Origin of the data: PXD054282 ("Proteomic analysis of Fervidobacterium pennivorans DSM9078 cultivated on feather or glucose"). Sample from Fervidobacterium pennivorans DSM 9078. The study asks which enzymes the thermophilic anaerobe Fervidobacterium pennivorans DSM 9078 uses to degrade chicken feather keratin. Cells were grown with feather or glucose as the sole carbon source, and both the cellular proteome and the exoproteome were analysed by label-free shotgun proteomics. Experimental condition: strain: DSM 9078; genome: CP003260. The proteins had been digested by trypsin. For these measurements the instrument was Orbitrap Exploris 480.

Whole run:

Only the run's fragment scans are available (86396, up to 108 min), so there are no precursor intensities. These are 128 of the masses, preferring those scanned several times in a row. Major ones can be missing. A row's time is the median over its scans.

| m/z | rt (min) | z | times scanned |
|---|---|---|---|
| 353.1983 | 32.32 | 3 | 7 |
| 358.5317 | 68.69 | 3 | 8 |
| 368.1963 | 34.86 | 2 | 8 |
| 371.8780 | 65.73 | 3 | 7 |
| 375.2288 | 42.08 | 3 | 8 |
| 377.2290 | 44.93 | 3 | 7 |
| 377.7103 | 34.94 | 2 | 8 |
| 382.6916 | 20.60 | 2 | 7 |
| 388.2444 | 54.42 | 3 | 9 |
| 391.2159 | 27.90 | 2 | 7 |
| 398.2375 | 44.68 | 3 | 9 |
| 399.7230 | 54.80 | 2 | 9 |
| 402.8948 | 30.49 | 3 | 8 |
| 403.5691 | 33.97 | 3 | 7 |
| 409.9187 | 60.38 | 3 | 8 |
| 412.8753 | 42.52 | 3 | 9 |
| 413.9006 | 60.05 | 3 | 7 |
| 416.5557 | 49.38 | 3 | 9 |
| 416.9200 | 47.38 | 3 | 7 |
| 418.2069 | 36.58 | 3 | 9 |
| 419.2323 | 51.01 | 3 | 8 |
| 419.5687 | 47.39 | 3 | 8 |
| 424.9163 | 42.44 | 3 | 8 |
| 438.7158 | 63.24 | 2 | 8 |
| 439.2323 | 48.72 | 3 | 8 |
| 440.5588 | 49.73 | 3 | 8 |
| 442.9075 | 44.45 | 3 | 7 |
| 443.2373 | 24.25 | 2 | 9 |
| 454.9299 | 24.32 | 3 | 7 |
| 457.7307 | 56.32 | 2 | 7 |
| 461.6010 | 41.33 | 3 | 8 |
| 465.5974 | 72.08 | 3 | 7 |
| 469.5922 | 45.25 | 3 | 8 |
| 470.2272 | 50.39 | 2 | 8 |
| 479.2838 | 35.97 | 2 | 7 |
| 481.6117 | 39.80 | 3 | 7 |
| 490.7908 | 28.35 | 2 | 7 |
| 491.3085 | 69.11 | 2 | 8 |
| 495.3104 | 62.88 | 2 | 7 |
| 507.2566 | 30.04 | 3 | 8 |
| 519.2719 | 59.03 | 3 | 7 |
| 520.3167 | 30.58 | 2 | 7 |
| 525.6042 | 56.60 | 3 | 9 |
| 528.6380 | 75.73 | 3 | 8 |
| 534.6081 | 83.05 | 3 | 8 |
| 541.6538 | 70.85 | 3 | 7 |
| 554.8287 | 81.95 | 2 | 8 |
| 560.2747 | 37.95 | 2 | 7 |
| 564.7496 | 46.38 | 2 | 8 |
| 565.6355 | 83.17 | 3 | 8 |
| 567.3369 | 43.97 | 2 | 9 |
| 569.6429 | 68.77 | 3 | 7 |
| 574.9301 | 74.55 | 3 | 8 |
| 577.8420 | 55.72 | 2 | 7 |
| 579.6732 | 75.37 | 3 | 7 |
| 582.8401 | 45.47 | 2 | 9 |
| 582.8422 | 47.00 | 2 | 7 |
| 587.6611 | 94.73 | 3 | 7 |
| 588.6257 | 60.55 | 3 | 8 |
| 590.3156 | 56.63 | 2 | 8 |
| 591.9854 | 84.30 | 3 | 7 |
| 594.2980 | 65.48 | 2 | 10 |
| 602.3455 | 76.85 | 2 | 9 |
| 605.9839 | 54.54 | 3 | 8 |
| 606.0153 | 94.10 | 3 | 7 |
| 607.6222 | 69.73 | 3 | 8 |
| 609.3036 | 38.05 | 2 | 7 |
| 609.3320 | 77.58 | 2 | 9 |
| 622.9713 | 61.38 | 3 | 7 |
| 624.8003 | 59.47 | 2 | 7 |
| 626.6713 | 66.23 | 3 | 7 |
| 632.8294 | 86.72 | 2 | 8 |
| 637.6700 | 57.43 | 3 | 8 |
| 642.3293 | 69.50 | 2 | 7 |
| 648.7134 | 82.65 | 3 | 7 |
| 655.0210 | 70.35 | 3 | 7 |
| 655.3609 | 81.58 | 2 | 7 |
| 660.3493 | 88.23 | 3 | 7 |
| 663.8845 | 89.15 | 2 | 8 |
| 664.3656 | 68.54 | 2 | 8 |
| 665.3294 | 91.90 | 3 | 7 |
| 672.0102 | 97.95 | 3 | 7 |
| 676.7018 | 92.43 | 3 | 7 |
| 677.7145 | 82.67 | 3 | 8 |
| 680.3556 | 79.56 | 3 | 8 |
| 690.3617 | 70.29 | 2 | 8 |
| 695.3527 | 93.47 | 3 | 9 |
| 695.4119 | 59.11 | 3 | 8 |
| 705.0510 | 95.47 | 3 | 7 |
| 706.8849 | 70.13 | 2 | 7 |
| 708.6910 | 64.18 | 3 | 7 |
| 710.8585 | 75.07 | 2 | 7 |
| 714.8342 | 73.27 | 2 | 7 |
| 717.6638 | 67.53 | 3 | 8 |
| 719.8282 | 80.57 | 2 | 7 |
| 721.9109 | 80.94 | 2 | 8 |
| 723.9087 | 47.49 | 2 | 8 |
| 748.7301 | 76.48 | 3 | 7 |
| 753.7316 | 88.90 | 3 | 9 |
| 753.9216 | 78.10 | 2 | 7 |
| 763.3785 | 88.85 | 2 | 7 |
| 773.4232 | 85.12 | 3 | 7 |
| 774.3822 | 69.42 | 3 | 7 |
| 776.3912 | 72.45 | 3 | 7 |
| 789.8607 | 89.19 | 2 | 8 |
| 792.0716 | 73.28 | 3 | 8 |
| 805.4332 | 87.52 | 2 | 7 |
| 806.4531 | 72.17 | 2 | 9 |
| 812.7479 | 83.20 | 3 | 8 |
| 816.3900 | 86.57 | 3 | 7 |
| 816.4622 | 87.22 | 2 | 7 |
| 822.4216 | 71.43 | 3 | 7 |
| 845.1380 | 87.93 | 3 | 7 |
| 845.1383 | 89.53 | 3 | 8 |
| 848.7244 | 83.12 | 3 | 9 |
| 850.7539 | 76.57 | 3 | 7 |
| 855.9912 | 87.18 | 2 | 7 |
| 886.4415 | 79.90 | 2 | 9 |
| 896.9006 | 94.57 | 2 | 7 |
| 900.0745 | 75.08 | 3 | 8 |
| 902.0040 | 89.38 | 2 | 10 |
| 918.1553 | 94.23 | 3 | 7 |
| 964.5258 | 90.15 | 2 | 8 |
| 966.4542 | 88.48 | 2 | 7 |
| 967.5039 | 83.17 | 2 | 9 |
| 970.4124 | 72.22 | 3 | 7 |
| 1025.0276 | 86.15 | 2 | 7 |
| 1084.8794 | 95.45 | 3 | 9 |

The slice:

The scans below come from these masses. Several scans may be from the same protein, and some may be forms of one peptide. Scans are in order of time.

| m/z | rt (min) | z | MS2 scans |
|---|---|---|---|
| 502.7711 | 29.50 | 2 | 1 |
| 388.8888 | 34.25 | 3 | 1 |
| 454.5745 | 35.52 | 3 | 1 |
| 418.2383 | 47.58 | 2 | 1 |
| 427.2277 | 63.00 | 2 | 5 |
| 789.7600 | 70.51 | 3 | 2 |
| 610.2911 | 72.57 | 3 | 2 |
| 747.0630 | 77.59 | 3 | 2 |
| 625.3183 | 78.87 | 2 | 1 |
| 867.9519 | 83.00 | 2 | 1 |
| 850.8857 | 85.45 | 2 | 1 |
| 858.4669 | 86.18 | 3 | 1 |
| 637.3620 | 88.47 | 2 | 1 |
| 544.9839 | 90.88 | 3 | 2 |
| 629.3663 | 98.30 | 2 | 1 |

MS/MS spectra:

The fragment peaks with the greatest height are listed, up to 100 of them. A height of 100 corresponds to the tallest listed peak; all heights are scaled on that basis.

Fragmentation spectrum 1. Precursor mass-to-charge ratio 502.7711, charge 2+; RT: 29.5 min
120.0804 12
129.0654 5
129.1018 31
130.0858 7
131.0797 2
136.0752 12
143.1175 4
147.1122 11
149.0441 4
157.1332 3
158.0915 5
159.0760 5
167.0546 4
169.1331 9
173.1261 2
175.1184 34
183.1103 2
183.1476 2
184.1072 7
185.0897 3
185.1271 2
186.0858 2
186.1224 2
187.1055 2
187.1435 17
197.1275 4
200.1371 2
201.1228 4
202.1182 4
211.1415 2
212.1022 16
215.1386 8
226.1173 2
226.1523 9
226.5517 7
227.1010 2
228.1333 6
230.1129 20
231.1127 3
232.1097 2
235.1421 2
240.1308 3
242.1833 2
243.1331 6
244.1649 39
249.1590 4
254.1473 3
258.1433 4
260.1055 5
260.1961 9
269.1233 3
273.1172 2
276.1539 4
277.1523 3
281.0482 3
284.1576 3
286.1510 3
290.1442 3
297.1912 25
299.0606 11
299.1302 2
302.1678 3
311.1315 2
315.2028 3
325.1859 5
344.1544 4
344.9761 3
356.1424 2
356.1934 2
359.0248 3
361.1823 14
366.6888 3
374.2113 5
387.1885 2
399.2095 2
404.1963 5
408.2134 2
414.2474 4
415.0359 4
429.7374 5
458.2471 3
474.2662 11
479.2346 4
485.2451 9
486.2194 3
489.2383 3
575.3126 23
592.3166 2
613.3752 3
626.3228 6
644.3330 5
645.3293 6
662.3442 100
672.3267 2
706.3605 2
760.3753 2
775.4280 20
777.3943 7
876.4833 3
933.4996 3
Peptide call: AGTISTIADR, probability 99%
Protein: DNA polymerase III PolC-type (polC, H9UEM6)
Peak identities:
- 129.0654: b2
- 131.0797: internal GT-CO
- 157.1332: internal IA-CO
- 158.0915: y1-NH3
- 159.0760: internal GT
- 173.1261: internal IS-CO
- 175.1184: y1
- 183.1103: internal IS-H2O
- 185.1271: internal IA
- 187.1435: internal TI-CO
- 197.1275: internal TI-H2O
- 201.1228: internal IS
- 202.1182: a3
- 212.1022: b3-H2O
- 215.1386: internal TI
- 230.1129: b3
- 273.1172: y2-NH3
- 284.1576: internal TIS-H2O
- 290.1442: y2
- 302.1678: internal TIS
- 325.1859: b4-H2O
- 344.1544: y3-NH3
- 361.1823: y3
- 429.7374: y8-H2O^2+
- 458.2471: y9-H2O^2+
- 474.2662: y4
- 575.3126: y5
- 644.3330: y6-H2O
- 662.3442: y6
- 775.4280: y7
- 876.4833: y8
- 933.4996: y9

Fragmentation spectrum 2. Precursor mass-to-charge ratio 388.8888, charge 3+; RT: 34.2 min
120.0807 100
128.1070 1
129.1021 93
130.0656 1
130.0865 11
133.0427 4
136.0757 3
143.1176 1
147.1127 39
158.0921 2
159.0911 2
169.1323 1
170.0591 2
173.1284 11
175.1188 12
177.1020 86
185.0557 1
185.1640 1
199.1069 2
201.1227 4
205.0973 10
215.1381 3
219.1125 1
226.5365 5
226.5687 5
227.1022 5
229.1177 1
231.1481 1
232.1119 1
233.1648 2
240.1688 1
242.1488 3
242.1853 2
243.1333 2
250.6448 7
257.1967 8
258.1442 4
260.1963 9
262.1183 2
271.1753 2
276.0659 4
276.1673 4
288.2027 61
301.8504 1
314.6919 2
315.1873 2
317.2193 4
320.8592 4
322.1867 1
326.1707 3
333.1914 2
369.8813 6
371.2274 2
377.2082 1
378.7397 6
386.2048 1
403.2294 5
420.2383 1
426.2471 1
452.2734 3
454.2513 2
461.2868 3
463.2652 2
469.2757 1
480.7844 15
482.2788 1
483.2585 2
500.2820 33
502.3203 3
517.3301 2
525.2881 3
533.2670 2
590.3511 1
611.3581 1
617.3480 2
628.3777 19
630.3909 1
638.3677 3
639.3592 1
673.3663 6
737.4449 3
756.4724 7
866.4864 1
Peptide call: GFGFKKPDLR, probability 99%
Protein: DNA polymerase III PolC-type (polC, H9UEM6)
Peak identities:
- 120.0807: imm(F)
- 158.0921: y1-NH3
- 175.1188: y1
- 177.1020: a2
- 201.1227: internal DL-CO
- 205.0973: b2
- 229.1177: internal DL
- 250.6448: y4^2+
- 257.1967: internal KK
- 262.1183: b3
- 271.1753: y2-NH3
- 288.2027: y2
- 301.8504: y7^3+
- 314.6919: y5^2+
- 320.8592: y8^3+
- 326.1707: internal PDL
- 333.1914: b6^2+
- 369.8813: y9^3+
- 378.7397: y6^2+
- 386.2048: y3-NH3
- 403.2294: y3
- 452.2734: y7^2+
- 461.2868: internal GFKK
- 469.2757: internal KKPD
- 480.7844: y8^2+
- 483.2585: y4-NH3
- 500.2820: y4
- 628.3777: y5
- 756.4724: y6

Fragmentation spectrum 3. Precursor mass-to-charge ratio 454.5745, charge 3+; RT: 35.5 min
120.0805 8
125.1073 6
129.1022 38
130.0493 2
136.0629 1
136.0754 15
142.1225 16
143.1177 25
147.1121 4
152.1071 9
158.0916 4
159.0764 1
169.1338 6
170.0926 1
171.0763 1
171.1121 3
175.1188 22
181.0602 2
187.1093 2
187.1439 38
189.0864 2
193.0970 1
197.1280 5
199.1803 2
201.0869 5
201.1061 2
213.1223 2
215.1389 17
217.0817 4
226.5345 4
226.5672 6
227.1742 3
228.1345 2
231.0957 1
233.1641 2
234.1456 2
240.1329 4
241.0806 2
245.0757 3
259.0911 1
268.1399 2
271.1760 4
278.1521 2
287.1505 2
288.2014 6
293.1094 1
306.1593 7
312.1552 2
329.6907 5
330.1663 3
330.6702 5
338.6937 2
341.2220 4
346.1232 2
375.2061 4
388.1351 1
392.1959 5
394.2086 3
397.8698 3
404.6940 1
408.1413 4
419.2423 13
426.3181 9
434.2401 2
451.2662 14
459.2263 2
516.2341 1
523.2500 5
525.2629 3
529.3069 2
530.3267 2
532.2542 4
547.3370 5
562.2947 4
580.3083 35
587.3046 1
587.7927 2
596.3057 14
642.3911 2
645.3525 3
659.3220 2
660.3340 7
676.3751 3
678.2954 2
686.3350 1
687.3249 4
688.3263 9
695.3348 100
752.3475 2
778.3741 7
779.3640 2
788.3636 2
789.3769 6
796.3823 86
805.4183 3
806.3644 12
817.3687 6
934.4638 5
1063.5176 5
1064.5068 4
Peptide call: GLKEEEEKLMR, probability 99%
Protein: DNA polymerase III PolC-type (polC, H9UEM6)
Peak identities:
- 143.1177: a2
- 158.0916: y1-NH3
- 171.1121: b2
- 175.1188: y1
- 306.1593: y2
- 329.6907: y5-H2O^2+
- 338.6937: y5^2+
- 394.2086: y6-H2O^2+
- 397.8698: y9^3+
- 419.2423: y3
- 459.2263: y7-NH3^2+
- 523.2500: y8-H2O^2+
- 532.2542: y8^2+
- 547.3370: y4
- 587.3046: y9-H2O^2+
- 587.7927: y9-NH3^2+
- 596.3057: y9^2+
- 676.3751: y5
- 686.3350: b6
- 805.4183: y6
- 934.4638: y7
- 1063.5176: y8

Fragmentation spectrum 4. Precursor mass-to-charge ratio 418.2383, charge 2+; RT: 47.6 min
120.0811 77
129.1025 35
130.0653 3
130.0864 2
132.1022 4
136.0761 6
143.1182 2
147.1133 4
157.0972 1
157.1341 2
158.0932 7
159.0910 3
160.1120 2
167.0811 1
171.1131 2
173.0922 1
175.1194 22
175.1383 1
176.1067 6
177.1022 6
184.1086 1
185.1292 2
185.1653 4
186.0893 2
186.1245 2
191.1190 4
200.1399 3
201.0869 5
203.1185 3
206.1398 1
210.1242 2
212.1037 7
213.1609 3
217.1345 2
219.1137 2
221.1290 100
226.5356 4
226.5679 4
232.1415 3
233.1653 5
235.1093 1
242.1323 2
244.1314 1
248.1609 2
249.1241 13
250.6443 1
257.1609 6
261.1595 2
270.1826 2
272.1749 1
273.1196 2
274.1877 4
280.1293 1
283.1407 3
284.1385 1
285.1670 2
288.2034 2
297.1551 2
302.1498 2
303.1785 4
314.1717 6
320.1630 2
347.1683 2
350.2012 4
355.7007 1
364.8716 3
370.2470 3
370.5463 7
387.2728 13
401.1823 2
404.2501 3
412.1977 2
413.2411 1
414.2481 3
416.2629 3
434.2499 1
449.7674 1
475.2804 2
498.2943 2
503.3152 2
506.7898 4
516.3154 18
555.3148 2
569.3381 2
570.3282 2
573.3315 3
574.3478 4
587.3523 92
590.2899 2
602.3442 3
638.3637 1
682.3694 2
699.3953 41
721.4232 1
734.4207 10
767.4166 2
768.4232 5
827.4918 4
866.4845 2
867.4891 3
Peptide call: TFAELVR, probability 99%
Protein: DNA polymerase III PolC-type (polC, H9UEM6)
Peak identities:
- 120.0811: imm(F)
- 158.0932: y1-NH3
- 173.0922: internal AE-CO
- 175.1194: y1
- 185.1653: internal LV-CO
- 191.1190: internal FA-CO
- 201.0869: internal AE
- 213.1609: internal LV
- 219.1137: internal FA
- 221.1290: a2
- 249.1241: b2
- 257.1609: y2-NH3
- 274.1877: y2
- 302.1498: b3-H2O
- 314.1717: internal AEL
- 320.1630: b3
- 370.2470: y3-NH3
- 387.2728: y3
- 413.2411: internal AELV
- 516.3154: y4
- 569.3381: y5-H2O
- 570.3282: y5-NH3
- 587.3523: y5
- 734.4207: y6

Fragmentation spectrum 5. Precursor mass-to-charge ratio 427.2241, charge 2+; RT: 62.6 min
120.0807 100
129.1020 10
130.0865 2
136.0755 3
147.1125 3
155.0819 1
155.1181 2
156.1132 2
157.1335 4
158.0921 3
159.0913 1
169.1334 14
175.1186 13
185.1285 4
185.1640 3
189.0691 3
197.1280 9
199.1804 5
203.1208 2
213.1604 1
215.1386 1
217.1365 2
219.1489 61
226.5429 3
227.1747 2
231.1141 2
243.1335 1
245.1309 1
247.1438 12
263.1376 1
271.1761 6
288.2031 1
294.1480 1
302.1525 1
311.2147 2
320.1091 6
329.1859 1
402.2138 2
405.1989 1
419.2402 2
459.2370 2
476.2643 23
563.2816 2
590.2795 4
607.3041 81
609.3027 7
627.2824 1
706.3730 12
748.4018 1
Peptide call: FVMGMLR, probability 99%
Protein: DNA polymerase III PolC-type (polC, H9UEM6)
Peak identities:
- 120.0807: imm(F)
- 158.0921: y1-NH3
- 175.1186: y1
- 189.0691: internal MG
- 203.1208: internal VM-CO
- 217.1365: internal ML-CO
- 219.1489: a2
- 231.1141: internal VM
- 245.1309: internal ML
- 247.1438: b2
- 271.1761: y2-NH3
- 288.2031: y2
- 302.1525: internal GML
- 320.1091: internal MGM
- 402.2138: y3-NH3
- 419.2402: y3
- 459.2370: y4-NH3
- 476.2643: y4
- 590.2795: y5-NH3
- 607.3041: y5
- 706.3730: y6

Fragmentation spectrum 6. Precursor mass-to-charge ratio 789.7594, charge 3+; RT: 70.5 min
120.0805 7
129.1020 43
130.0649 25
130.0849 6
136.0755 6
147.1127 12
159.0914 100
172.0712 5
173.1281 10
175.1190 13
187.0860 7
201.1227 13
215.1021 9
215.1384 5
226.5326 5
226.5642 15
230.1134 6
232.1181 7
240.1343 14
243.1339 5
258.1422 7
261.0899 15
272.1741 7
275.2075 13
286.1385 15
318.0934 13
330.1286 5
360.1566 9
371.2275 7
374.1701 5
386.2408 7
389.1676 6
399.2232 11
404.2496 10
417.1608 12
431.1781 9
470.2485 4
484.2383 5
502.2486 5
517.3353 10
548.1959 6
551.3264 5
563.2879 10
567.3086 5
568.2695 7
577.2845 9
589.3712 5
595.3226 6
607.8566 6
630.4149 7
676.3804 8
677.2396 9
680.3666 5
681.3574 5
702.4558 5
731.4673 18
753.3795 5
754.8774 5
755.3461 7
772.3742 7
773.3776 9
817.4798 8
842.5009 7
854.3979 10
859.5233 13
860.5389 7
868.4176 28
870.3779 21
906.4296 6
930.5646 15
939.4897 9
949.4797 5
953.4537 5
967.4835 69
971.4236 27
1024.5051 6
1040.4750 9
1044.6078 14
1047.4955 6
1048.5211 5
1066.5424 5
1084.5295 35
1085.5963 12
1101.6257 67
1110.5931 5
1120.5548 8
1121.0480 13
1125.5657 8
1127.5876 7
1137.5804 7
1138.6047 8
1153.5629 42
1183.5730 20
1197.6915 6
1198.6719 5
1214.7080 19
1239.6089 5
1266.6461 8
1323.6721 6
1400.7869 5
Peptide call: ISGLSHGTDVWLGNAQTLIEKK, probability 99%
Protein: DNA polymerase III PolC-type (polC, H9UEM6)
Peak identities:
- 129.1020: y1-H2O
- 130.0849: y1-NH3
- 147.1127: y1
- 159.0914: imm(W)
- 172.0712: internal GN
- 173.1281: a2
- 201.1227: b2
- 215.1021: internal DV
- 215.1384: internal TL
- 230.1134: internal QT
- 240.1343: b3-H2O
- 243.1339: internal IE
- 258.1422: b3
- 275.2075: y2
- 371.2275: b4
- 386.2408: y3-H2O
- 404.2496: y3
- 484.2383: b10^2+
- 517.3353: y4
- 568.2695: b11-H2O^2+
- 577.2845: b11^2+
- 595.3226: b6
- 607.8566: y11^2+
- 630.4149: y5
- 731.4673: y6
- 753.3795: b8
- 754.8774: b15^2+
- 842.5009: y7-NH3
- 859.5233: y7
- 868.4176: b9
- 930.5646: y8
- 939.4897: a10
- 949.4797: b10-H2O
- 967.4835: b10
- 1044.6078: y9
- 1101.6257: y10
- 1125.5657: a11
- 1127.5876: y21^2+
- 1153.5629: b11
- 1197.6915: y11-NH3
- 1214.7080: y11
- 1266.6461: b12
- 1323.6721: b13
- 1400.7869: y12

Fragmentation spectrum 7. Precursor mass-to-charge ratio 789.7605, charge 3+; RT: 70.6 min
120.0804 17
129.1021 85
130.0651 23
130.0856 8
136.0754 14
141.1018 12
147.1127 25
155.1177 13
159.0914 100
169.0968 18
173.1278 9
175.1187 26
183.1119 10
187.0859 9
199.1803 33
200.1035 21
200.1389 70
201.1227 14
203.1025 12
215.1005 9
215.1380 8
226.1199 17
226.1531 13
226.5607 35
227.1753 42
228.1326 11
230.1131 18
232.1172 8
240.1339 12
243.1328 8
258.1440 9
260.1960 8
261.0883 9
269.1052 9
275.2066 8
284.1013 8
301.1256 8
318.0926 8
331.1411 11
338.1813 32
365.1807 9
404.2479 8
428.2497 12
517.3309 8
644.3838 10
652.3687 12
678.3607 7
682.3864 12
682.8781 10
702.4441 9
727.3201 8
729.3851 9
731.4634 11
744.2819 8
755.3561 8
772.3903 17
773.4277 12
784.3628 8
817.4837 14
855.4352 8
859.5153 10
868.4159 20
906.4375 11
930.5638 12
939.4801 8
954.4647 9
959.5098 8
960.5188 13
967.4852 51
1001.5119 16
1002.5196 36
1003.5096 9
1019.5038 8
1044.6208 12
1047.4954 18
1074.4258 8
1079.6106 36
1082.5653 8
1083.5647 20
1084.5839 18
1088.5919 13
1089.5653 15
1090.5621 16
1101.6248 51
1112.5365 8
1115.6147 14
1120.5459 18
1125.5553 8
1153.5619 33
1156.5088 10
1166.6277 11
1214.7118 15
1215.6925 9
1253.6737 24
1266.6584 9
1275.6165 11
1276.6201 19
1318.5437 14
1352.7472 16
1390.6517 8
The same precursor as scan 6 and at about the same time. Recurring here: scan 6's y2, y3, y4, y6, y7, y8, y10 and y11.
Peptide call: ISGLSHGTDVWLGNAQTLIEKK, probability 99%
Protein: DNA polymerase III PolC-type (polC, H9UEM6)
Peak identities:
- 129.1021: y1-H2O
- 130.0856: y1-NH3
- 147.1127: y1
- 159.0914: imm(W)
- 173.1278: a2
- 183.1119: b2-H2O
- 201.1227: b2
- 240.1339: b3-H2O
- 258.1440: b3
- 275.2066: y2
- 338.1813: internal LSH
- 404.2479: y3
- 517.3309: y4
- 731.4634: y6
- 859.5153: y7
- 868.4159: b9
- 930.5638: y8
- 967.4852: b10
- 1084.5839: y10-NH3
- 1101.6248: y10
- 1153.5619: b11
- 1214.7118: y11
- 1266.6584: b12

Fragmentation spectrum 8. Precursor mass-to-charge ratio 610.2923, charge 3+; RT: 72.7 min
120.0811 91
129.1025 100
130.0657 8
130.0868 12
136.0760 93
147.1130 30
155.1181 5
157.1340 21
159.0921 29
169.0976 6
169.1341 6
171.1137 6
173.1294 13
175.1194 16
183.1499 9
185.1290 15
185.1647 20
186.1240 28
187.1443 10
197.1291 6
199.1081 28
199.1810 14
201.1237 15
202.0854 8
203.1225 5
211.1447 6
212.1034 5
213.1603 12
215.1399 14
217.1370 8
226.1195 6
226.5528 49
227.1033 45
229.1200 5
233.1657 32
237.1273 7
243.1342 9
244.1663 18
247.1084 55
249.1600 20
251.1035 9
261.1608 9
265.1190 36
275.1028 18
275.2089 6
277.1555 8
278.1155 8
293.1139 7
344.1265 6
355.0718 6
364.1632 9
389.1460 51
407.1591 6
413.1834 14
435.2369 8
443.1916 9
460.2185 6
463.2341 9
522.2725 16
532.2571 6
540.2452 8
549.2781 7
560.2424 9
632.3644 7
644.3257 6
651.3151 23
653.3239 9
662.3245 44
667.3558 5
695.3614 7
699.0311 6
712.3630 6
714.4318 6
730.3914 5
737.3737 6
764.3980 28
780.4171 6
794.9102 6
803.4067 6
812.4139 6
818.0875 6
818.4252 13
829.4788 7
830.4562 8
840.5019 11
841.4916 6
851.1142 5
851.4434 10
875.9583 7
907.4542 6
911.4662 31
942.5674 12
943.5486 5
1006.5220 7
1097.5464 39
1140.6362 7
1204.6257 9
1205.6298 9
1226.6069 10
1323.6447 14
Peptide call: EYNVPEWFIESC[Carbamidomethyl]KK, probability 99%
Protein: DNA polymerase III PolC-type (polC, H9UEM6)
Peak identities:
- 120.0811: imm(F)
- 129.1025: y1-H2O
- 130.0868: y1-NH3
- 136.0760: imm(Y)
- 147.1130: y1
- 159.0921: imm(W)
- 265.1190: a2
- 275.1028: b2-H2O
- 275.2089: y2
- 293.1139: b2
- 389.1460: b3-H2O
- 407.1591: b3
- 413.1834: internal PEW
- 435.2369: y3
- 522.2725: y4
- 549.2781: y8^2+
- 651.3151: y5
- 653.3239: y10-H2O^2+
- 662.3245: y10^2+
- 764.3980: y6
- 911.4662: y7
- 1097.5464: y8
- 1323.6447: y10

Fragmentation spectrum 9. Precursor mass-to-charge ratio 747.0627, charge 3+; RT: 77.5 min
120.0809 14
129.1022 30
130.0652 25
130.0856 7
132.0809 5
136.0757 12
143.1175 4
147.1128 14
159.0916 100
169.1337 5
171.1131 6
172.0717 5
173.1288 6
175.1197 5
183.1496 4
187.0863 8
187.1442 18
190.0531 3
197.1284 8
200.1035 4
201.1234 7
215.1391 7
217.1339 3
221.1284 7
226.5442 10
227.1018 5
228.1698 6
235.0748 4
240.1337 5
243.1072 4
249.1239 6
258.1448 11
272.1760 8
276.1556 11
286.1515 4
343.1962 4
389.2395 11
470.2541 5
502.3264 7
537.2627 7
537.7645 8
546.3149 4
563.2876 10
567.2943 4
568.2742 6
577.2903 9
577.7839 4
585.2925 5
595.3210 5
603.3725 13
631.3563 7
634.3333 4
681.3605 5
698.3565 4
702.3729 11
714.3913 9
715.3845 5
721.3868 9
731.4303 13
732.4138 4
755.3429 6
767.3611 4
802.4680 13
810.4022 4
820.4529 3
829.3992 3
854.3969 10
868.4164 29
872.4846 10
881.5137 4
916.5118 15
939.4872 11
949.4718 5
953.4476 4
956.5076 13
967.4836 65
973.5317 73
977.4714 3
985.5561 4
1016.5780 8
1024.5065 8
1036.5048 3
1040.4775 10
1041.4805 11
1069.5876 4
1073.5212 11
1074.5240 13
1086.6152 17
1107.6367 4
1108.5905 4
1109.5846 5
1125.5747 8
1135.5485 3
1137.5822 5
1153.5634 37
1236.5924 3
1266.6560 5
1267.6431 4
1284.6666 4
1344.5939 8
Against scan 6, the neutral mass is about 128.09 Da lighter. Recurring here: scan 6's b3, b6, b9, b10, b11, b11^2+, b12 and y1. Shifted by that mass: that scan's y3 to 276.1556 (y2 here), y4 to 389.2395 (y3 here), y5 to 502.3264 (y4 here), y6 to 603.3725 (y5 here), y7 to 731.4303 (y6 here).
Peptide call: ISGLSHGTDVWLGNAQTLIEK, probability 99%
Protein: DNA polymerase III PolC-type (polC, H9UEM6)
Peak identities:
- 129.1022: y1-H2O
- 130.0856: y1-NH3
- 143.1175: internal GL-CO
- 147.1128: y1
- 159.0916: imm(W)
- 171.1131: internal GL
- 172.0717: internal GN
- 173.1288: a2
- 187.1442: internal TL-CO
- 197.1284: internal TL-H2O
- 200.1035: internal AQ
- 201.1234: b2
- 215.1391: internal TL
- 240.1337: b3-H2O
- 243.1072: internal GNA
- 258.1448: b3
- 276.1556: y2
- 343.1962: internal QTL
- 389.2395: y3
- 502.3264: y4
- 577.2903: b11^2+
- 595.3210: b6
- 603.3725: y5
- 634.3333: b7-H2O
- 731.4303: y6
- 802.4680: y7
- 810.4022: b16-NH3^2+
- 868.4164: b9
- 916.5118: y8
- 939.4872: a10
- 949.4718: b10-H2O
- 956.5076: y9-NH3
- 967.4836: b10
- 973.5317: y9
- 1069.5876: y10-NH3
- 1086.6152: y10
- 1125.5747: a11
- 1135.5485: b11-H2O
- 1153.5634: b11
- 1266.6560: b12

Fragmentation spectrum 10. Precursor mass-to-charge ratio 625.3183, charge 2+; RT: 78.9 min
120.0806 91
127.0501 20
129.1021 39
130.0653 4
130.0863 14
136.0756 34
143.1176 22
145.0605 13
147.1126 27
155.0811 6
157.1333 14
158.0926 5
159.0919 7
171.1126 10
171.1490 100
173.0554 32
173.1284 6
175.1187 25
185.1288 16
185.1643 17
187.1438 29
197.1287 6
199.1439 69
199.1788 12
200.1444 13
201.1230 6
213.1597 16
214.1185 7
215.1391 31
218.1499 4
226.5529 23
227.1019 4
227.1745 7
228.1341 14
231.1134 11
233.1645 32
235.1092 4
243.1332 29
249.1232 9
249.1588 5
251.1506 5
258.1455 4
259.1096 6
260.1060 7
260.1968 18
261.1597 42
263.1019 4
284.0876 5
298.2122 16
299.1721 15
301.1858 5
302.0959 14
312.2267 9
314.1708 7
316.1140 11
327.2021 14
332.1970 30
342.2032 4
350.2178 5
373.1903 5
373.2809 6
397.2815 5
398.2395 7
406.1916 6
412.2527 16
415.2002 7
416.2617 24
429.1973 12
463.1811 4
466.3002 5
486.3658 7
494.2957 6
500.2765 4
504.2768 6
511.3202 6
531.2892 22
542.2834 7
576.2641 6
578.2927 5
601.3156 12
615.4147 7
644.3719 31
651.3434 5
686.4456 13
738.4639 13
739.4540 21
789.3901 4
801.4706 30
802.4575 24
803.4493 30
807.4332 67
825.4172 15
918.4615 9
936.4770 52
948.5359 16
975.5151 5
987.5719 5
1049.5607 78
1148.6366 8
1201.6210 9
Peptide call: GDEFDAELILK, probability 99%
Protein: DNA polymerase III PolC-type (polC, H9UEM6)
Peak identities:
- 120.0806: imm(F)
- 129.1021: y1-H2O
- 130.0863: y1-NH3
- 145.0605: a2
- 147.1126: y1
- 173.0554: b2
- 260.1968: y2
- 284.0876: b3-H2O
- 302.0959: b3
- 373.2809: y3
- 486.3658: y4
- 686.4456: y6
- 801.4706: y7
- 948.5359: y8

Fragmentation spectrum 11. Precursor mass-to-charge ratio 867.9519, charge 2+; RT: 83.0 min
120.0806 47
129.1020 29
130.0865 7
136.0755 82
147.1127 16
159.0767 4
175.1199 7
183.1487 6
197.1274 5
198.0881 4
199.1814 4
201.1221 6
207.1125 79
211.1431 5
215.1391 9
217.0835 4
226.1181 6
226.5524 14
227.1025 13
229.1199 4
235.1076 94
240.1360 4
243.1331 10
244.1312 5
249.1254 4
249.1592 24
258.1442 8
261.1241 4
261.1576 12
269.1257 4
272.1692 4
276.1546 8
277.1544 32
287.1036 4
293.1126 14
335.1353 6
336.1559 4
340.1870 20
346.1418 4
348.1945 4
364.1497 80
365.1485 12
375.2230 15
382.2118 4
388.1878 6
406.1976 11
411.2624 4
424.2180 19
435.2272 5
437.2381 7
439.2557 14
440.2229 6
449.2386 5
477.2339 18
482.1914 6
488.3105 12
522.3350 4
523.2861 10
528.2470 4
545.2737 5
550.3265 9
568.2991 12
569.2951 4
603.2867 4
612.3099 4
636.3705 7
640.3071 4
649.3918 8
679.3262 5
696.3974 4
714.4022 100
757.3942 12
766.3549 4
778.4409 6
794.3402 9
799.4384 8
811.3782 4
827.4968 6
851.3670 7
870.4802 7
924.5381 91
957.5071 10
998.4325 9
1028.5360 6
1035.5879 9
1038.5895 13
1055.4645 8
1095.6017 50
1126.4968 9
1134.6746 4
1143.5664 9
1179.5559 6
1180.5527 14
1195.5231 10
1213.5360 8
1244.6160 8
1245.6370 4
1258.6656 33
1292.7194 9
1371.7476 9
Peptide call: AYELYGNPLPEIVEK, probability 99%
Protein: DNA polymerase III PolC-type (polC, H9UEM6)
Peak identities:
- 129.1020: y1-H2O
- 130.0865: y1-NH3
- 136.0755: imm(Y)
- 147.1127: y1
- 183.1487: internal PL-CO
- 201.1221: internal VE-CO
- 207.1125: a2
- 211.1431: internal PL
- 215.1391: internal EL-CO
- 227.1025: internal PE
- 229.1199: internal VE
- 235.1076: b2
- 243.1331: internal EL
- 249.1592: internal LY-CO
- 258.1442: y2-H2O
- 269.1257: internal GNP
- 276.1546: y2
- 277.1544: internal LY
- 293.1126: internal YE
- 335.1353: internal YGN
- 336.1559: a3
- 340.1870: internal LPE
- 346.1418: b3-H2O
- 364.1497: b3
- 375.2230: y3
- 388.1878: internal YEL-H2O
- 406.1976: internal YEL
- 437.2381: internal PLPE
- 439.2557: internal PEIV
- 449.2386: a4
- 477.2339: b4
- 488.3105: y4
- 550.3265: internal PLPEI
- 568.2991: internal PEIVE
- 649.3918: internal PLPEIV
- 696.3974: y6-H2O
- 714.4022: y6
- 794.3402: b7-NH3
- 924.5381: y8
- 1038.5895: y9
- 1095.6017: y10
- 1258.6656: y11
- 1371.7476: y12
Probable second peptide in the scan: KYQQMDGFGASFTDASAYLVYNK/3 at m/z 868.74, with y2 261.1576, y3 424.2180, y4 523.2861, y5 636.3705, b5 679.3262, y6 799.4384, b7 851.3670, y8 957.5071, b8 998.4325, y9 1028.5360, b9 1055.4645, b10 1126.4968, y10 1143.5664, b11 1213.5360, y11 1244.6160

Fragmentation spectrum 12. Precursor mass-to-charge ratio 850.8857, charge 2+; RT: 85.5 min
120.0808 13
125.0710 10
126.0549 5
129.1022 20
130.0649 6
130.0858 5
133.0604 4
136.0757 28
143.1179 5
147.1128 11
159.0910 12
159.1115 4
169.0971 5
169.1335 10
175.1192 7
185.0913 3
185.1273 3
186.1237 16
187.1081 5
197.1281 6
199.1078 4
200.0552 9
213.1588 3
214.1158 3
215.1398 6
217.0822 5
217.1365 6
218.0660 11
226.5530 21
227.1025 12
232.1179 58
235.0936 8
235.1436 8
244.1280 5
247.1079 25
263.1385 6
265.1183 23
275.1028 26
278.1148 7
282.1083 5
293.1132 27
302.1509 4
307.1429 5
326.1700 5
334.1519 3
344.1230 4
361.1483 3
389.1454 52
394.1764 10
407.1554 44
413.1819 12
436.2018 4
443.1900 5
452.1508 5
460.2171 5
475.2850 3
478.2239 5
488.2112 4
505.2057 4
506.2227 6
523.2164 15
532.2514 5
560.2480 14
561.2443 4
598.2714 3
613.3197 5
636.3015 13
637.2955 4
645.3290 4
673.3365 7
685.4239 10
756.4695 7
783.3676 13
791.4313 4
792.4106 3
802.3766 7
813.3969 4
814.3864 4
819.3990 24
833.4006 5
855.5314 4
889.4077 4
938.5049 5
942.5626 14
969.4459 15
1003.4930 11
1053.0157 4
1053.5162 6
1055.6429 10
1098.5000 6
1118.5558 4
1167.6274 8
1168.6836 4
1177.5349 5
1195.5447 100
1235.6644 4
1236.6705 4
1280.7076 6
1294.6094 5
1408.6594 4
Against scan 8, this peptide measures about 128.10 Da lighter. Recurring here: that scan's b2, b3 and y1. Moved by the same mass: scan 8's y3 to 307.1429 (y2 here), y4 to 394.1764 (y3 here), y5 to 523.2164 (y4 here), y6 to 636.3015 (y5 here), y7 to 783.3676 (y6 here).
Peptide call: EYNVPEWFIESC[Carbamidomethyl]K, probability 99%
Protein: DNA polymerase III PolC-type (polC, H9UEM6)
Peak identities:
- 120.0808: imm(F)
- 129.1022: y1-H2O
- 130.0858: y1-NH3
- 136.0757: imm(Y)
- 147.1128: y1
- 159.0910: imm(W)
- 169.1335: internal VP-CO
- 197.1281: internal VP
- 199.1078: internal PE-CO
- 217.0822: internal ES
- 227.1025: internal PE
- 265.1183: a2
- 275.1028: b2-H2O
- 278.1148: internal YN
- 293.1132: b2
- 307.1429: y2
- 326.1700: internal VPE
- 334.1519: internal WF
- 389.1454: b3-H2O
- 394.1764: y3
- 407.1554: b3
- 413.1819: internal PEW
- 488.2112: b4-H2O
- 505.2057: y4-H2O
- 506.2227: b4
- 523.2164: y4
- 560.2480: internal PEWF
- 598.2714: y9^2+
- 636.3015: y5
- 673.3365: internal PEWFI
- 783.3676: y6
- 802.3766: internal PEWFIE
- 969.4459: y7
- 1098.5000: y8
- 1177.5349: y9-H2O
- 1195.5447: y9
- 1294.6094: y10
- 1408.6594: y11

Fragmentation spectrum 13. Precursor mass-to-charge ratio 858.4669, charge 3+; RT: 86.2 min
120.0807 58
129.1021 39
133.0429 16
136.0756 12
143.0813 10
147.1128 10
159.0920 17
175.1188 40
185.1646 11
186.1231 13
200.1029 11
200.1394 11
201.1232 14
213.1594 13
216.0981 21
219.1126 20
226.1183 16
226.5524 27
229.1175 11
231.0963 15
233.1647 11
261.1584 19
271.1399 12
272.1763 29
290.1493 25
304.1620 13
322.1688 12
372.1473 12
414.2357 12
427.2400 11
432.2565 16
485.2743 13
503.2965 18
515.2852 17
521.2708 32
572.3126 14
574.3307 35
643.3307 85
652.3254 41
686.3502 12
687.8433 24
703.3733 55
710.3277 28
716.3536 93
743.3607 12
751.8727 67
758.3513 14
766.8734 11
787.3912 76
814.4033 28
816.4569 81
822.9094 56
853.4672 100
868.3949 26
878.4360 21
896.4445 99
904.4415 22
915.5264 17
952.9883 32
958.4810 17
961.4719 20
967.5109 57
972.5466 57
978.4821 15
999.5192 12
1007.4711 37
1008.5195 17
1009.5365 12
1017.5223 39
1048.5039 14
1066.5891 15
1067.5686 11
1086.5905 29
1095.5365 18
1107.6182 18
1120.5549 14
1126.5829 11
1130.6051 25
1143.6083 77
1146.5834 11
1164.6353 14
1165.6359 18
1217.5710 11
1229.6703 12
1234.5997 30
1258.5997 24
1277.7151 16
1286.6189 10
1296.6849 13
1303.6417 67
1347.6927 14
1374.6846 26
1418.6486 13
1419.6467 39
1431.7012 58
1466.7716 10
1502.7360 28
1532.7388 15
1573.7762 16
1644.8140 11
Peptide call: GSVGSSLVAHLVGITEVNPLPAHYR, probability 90%
Protein: DNA polymerase III PolC-type (polC, H9UEM6)
Peak identities:
- 136.0756: imm(Y)
- 175.1188: y1
- 226.1183: b3-H2O
- 322.1688: y5^2+
- 427.2400: y7^2+
- 643.3307: y5
- 853.4672: y7
- 967.5109: y8
- 1066.5891: y9
- 1107.6182: b12
- 1164.6353: b13
- 1165.6359: y22^2+
- 1277.7151: b14
- 1466.7716: y13

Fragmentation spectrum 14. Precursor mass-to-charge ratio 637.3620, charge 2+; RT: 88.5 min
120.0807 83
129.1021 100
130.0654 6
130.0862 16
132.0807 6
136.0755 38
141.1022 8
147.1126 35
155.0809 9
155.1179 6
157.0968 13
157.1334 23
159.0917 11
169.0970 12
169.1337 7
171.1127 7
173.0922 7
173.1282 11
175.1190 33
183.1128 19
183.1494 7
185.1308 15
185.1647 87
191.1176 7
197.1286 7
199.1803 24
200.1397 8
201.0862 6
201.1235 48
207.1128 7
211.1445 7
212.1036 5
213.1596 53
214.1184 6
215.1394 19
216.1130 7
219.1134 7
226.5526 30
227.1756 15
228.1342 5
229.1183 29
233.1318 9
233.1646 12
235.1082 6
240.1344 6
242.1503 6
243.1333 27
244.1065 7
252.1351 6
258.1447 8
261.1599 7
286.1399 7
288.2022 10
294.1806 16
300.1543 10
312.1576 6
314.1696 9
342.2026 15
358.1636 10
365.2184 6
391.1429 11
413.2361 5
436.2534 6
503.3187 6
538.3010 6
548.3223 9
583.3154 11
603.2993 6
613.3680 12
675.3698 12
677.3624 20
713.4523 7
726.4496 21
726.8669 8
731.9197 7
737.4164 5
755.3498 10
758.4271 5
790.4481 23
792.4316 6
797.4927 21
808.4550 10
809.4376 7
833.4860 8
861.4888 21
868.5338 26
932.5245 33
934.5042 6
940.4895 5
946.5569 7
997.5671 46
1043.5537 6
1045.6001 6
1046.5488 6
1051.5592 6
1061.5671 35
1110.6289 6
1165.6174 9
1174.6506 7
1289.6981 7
Peptide call: VLEAALEM[Oxidation]ILR, probability 99%
Protein: DNA polymerase III PolC-type (polC, H9UEM6)
Peak identities:
- 175.1190: y1
- 185.1647: a2
- 213.1596: b2
- 288.2022: y2
- 314.1696: internal LEA
- 342.2026: b3
- 413.2361: b4
- 548.3223: y4
- 613.3680: y5-CH4SO
- 677.3624: y5
- 726.4496: y6-CH4SO
- 790.4481: y6
- 797.4927: y7-CH4SO
- 809.4376: b8-CH4SO
- 861.4888: y7
- 932.5245: y8
- 997.5671: y9-CH4SO
- 1043.5537: y9-H2O
- 1061.5671: y9
- 1174.6506: y10

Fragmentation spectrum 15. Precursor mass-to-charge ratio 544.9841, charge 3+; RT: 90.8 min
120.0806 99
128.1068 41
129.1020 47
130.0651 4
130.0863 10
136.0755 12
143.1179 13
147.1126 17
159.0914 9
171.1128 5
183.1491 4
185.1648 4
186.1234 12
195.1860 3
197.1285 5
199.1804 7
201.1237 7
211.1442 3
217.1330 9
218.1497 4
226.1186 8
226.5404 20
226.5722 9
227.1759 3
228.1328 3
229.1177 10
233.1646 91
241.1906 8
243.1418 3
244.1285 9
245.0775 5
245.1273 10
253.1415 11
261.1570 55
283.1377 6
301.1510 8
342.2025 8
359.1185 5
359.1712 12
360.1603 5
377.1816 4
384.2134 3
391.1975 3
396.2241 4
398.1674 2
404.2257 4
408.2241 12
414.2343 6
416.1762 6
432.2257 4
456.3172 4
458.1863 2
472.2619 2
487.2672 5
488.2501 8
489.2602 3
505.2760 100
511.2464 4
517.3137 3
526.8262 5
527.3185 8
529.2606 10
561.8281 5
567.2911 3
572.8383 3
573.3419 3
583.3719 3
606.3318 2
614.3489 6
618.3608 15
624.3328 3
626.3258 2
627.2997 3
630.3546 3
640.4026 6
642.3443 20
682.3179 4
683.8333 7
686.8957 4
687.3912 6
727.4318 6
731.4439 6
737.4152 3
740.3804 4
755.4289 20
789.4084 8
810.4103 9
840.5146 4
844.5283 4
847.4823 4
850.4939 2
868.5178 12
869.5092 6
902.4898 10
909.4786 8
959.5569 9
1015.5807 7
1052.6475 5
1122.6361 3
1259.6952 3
Peptide call: FIIDGKDLLIPFNK, probability 99%
Protein: DNA polymerase III PolC-type (polC, H9UEM6)
Peak identities:
- 120.0806: imm(F)
- 129.1020: y1-H2O
- 130.0863: y1-NH3
- 147.1126: y1
- 183.1491: internal IP-CO
- 186.1234: internal GK
- 199.1804: internal II-CO
- 201.1237: internal ID-CO
- 211.1442: internal IP
- 217.1330: internal PF-CO
- 227.1759: internal II
- 229.1177: internal ID
- 233.1646: a2
- 244.1285: y2-NH3
- 245.1273: internal PF
- 253.1415: y4^2+
- 261.1570: b2
- 301.1510: internal DGK
- 342.2025: internal IID
- 359.1712: internal PFN
- 391.1975: y3-NH3
- 408.2241: y3
- 414.2343: internal IDGK
- 416.1762: internal DGKD
- 487.2672: y4-H2O
- 488.2501: y4-NH3
- 505.2760: y4
- 572.8383: y10^2+
- 573.3419: y10^2+ isotope
- 618.3608: y5
- 630.3546: y11^2+
- 686.8957: b12^2+
- 687.3912: b12^2+ isotope
- 731.4439: y6
- 789.4084: b7
- 844.5283: y7
- 902.4898: b8
- 959.5569: y8
- 1015.5807: b9
- 1259.6952: y11

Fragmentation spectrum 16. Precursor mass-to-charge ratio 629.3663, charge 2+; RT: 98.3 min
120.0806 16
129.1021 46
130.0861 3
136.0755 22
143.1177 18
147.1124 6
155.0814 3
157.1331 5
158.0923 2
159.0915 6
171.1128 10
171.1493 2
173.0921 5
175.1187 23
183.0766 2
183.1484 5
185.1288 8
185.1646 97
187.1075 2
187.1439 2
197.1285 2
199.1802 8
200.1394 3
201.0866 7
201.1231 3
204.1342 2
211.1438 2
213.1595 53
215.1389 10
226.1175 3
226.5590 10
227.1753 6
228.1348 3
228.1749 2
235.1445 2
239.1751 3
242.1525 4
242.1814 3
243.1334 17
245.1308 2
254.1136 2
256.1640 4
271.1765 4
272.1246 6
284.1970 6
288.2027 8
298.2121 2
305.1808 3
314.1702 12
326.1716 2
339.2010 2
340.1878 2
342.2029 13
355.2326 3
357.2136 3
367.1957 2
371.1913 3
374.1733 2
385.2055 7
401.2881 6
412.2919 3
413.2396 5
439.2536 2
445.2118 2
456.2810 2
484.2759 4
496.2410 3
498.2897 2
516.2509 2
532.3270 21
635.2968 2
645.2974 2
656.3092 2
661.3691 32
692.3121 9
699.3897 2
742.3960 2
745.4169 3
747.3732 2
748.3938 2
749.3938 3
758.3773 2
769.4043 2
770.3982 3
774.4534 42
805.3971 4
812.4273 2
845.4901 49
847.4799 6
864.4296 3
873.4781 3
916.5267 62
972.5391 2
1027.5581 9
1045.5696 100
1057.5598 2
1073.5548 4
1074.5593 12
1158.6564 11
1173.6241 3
Relative to scan 14, this peptide measures about 15.99 Da lighter. Recurring here: that scan's b2, b3, b4, y1 and y2. Moved by the same mass: scan 14's y4 to 532.3270, y5 to 661.3691, y6 to 774.4534, y7 to 845.4901, y8 to 916.5267.
Peptide call: VLEAALEMILR, probability 99%
Protein: DNA polymerase III PolC-type (polC, H9UEM6)
Peak identities:
- 157.1331: internal AL-CO
- 158.0923: y1-NH3
- 173.0921: internal EA-CO
- 175.1187: y1
- 183.0766: internal EA-H2O
- 185.1288: internal AL
- 185.1646: a2
- 199.1802: internal IL-CO
- 201.0866: internal EA
- 213.1595: b2
- 215.1389: internal LE-CO
- 227.1753: internal IL
- 243.1334: internal LE
- 245.1308: internal MI
- 254.1136: internal EAA-H2O
- 256.1640: internal AAL
- 271.1765: y2-NH3
- 272.1246: internal EAA
- 288.2027: y2
- 314.1702: internal LEA
- 342.2029: b3
- 374.1733: internal LEM
- 385.2055: internal LEAA
- 401.2881: y3
- 413.2396: b4
- 445.2118: internal ALEM
- 456.2810: a5
- 484.2759: b5
- 532.3270: y4
- 661.3691: y5
- 774.4534: y6
- 845.4901: y7
- 916.5267: y8
- 1027.5581: y9-H2O
- 1045.5696: y9
- 1158.6564: y10

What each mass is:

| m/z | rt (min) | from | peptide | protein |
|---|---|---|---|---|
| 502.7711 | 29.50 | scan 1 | AGTISTIADR | polC |
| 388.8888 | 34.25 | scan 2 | GFGFKKPDLR | polC |
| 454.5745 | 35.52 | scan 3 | GLKEEEEKLMR | polC |
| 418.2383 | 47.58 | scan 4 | TFAELVR | polC |
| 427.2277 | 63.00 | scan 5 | FVMGMLR | polC |
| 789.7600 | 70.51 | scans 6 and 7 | ISGLSHGTDVWLGNAQTLIEKK | polC |
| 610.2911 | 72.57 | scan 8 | EYNVPEWFIESC[Carbamidomethyl]KK | polC |
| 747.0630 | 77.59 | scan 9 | ISGLSHGTDVWLGNAQTLIEK | polC |
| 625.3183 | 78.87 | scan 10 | GDEFDAELILK | polC |
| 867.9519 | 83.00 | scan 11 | AYELYGNPLPEIVEK | polC |
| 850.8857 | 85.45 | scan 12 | EYNVPEWFIESC[Carbamidomethyl]K | polC |
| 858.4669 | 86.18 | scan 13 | GSVGSSLVAHLVGITEVNPLPAHYR | polC |
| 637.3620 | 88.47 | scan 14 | VLEAALEM[Oxidation]ILR | polC |
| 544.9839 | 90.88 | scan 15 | FIIDGKDLLIPFNK | polC |
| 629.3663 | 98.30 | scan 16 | VLEAALEMILR | polC |

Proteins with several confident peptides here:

- Scans 1, 2, 3, 4, 5, 6, 7, 8, 9, 10, 11, 12, 13, 14, 15 and 16: 14 peptides of DNA polymerase III PolC-type (polC, H9UEM6). These scans cover residues 791-805, 844-868, 950-959, 1114-1120, 1126-1154, 1194-1218, 1258-1268, 1296-1316 and 1323-1336 of its 1395 residues.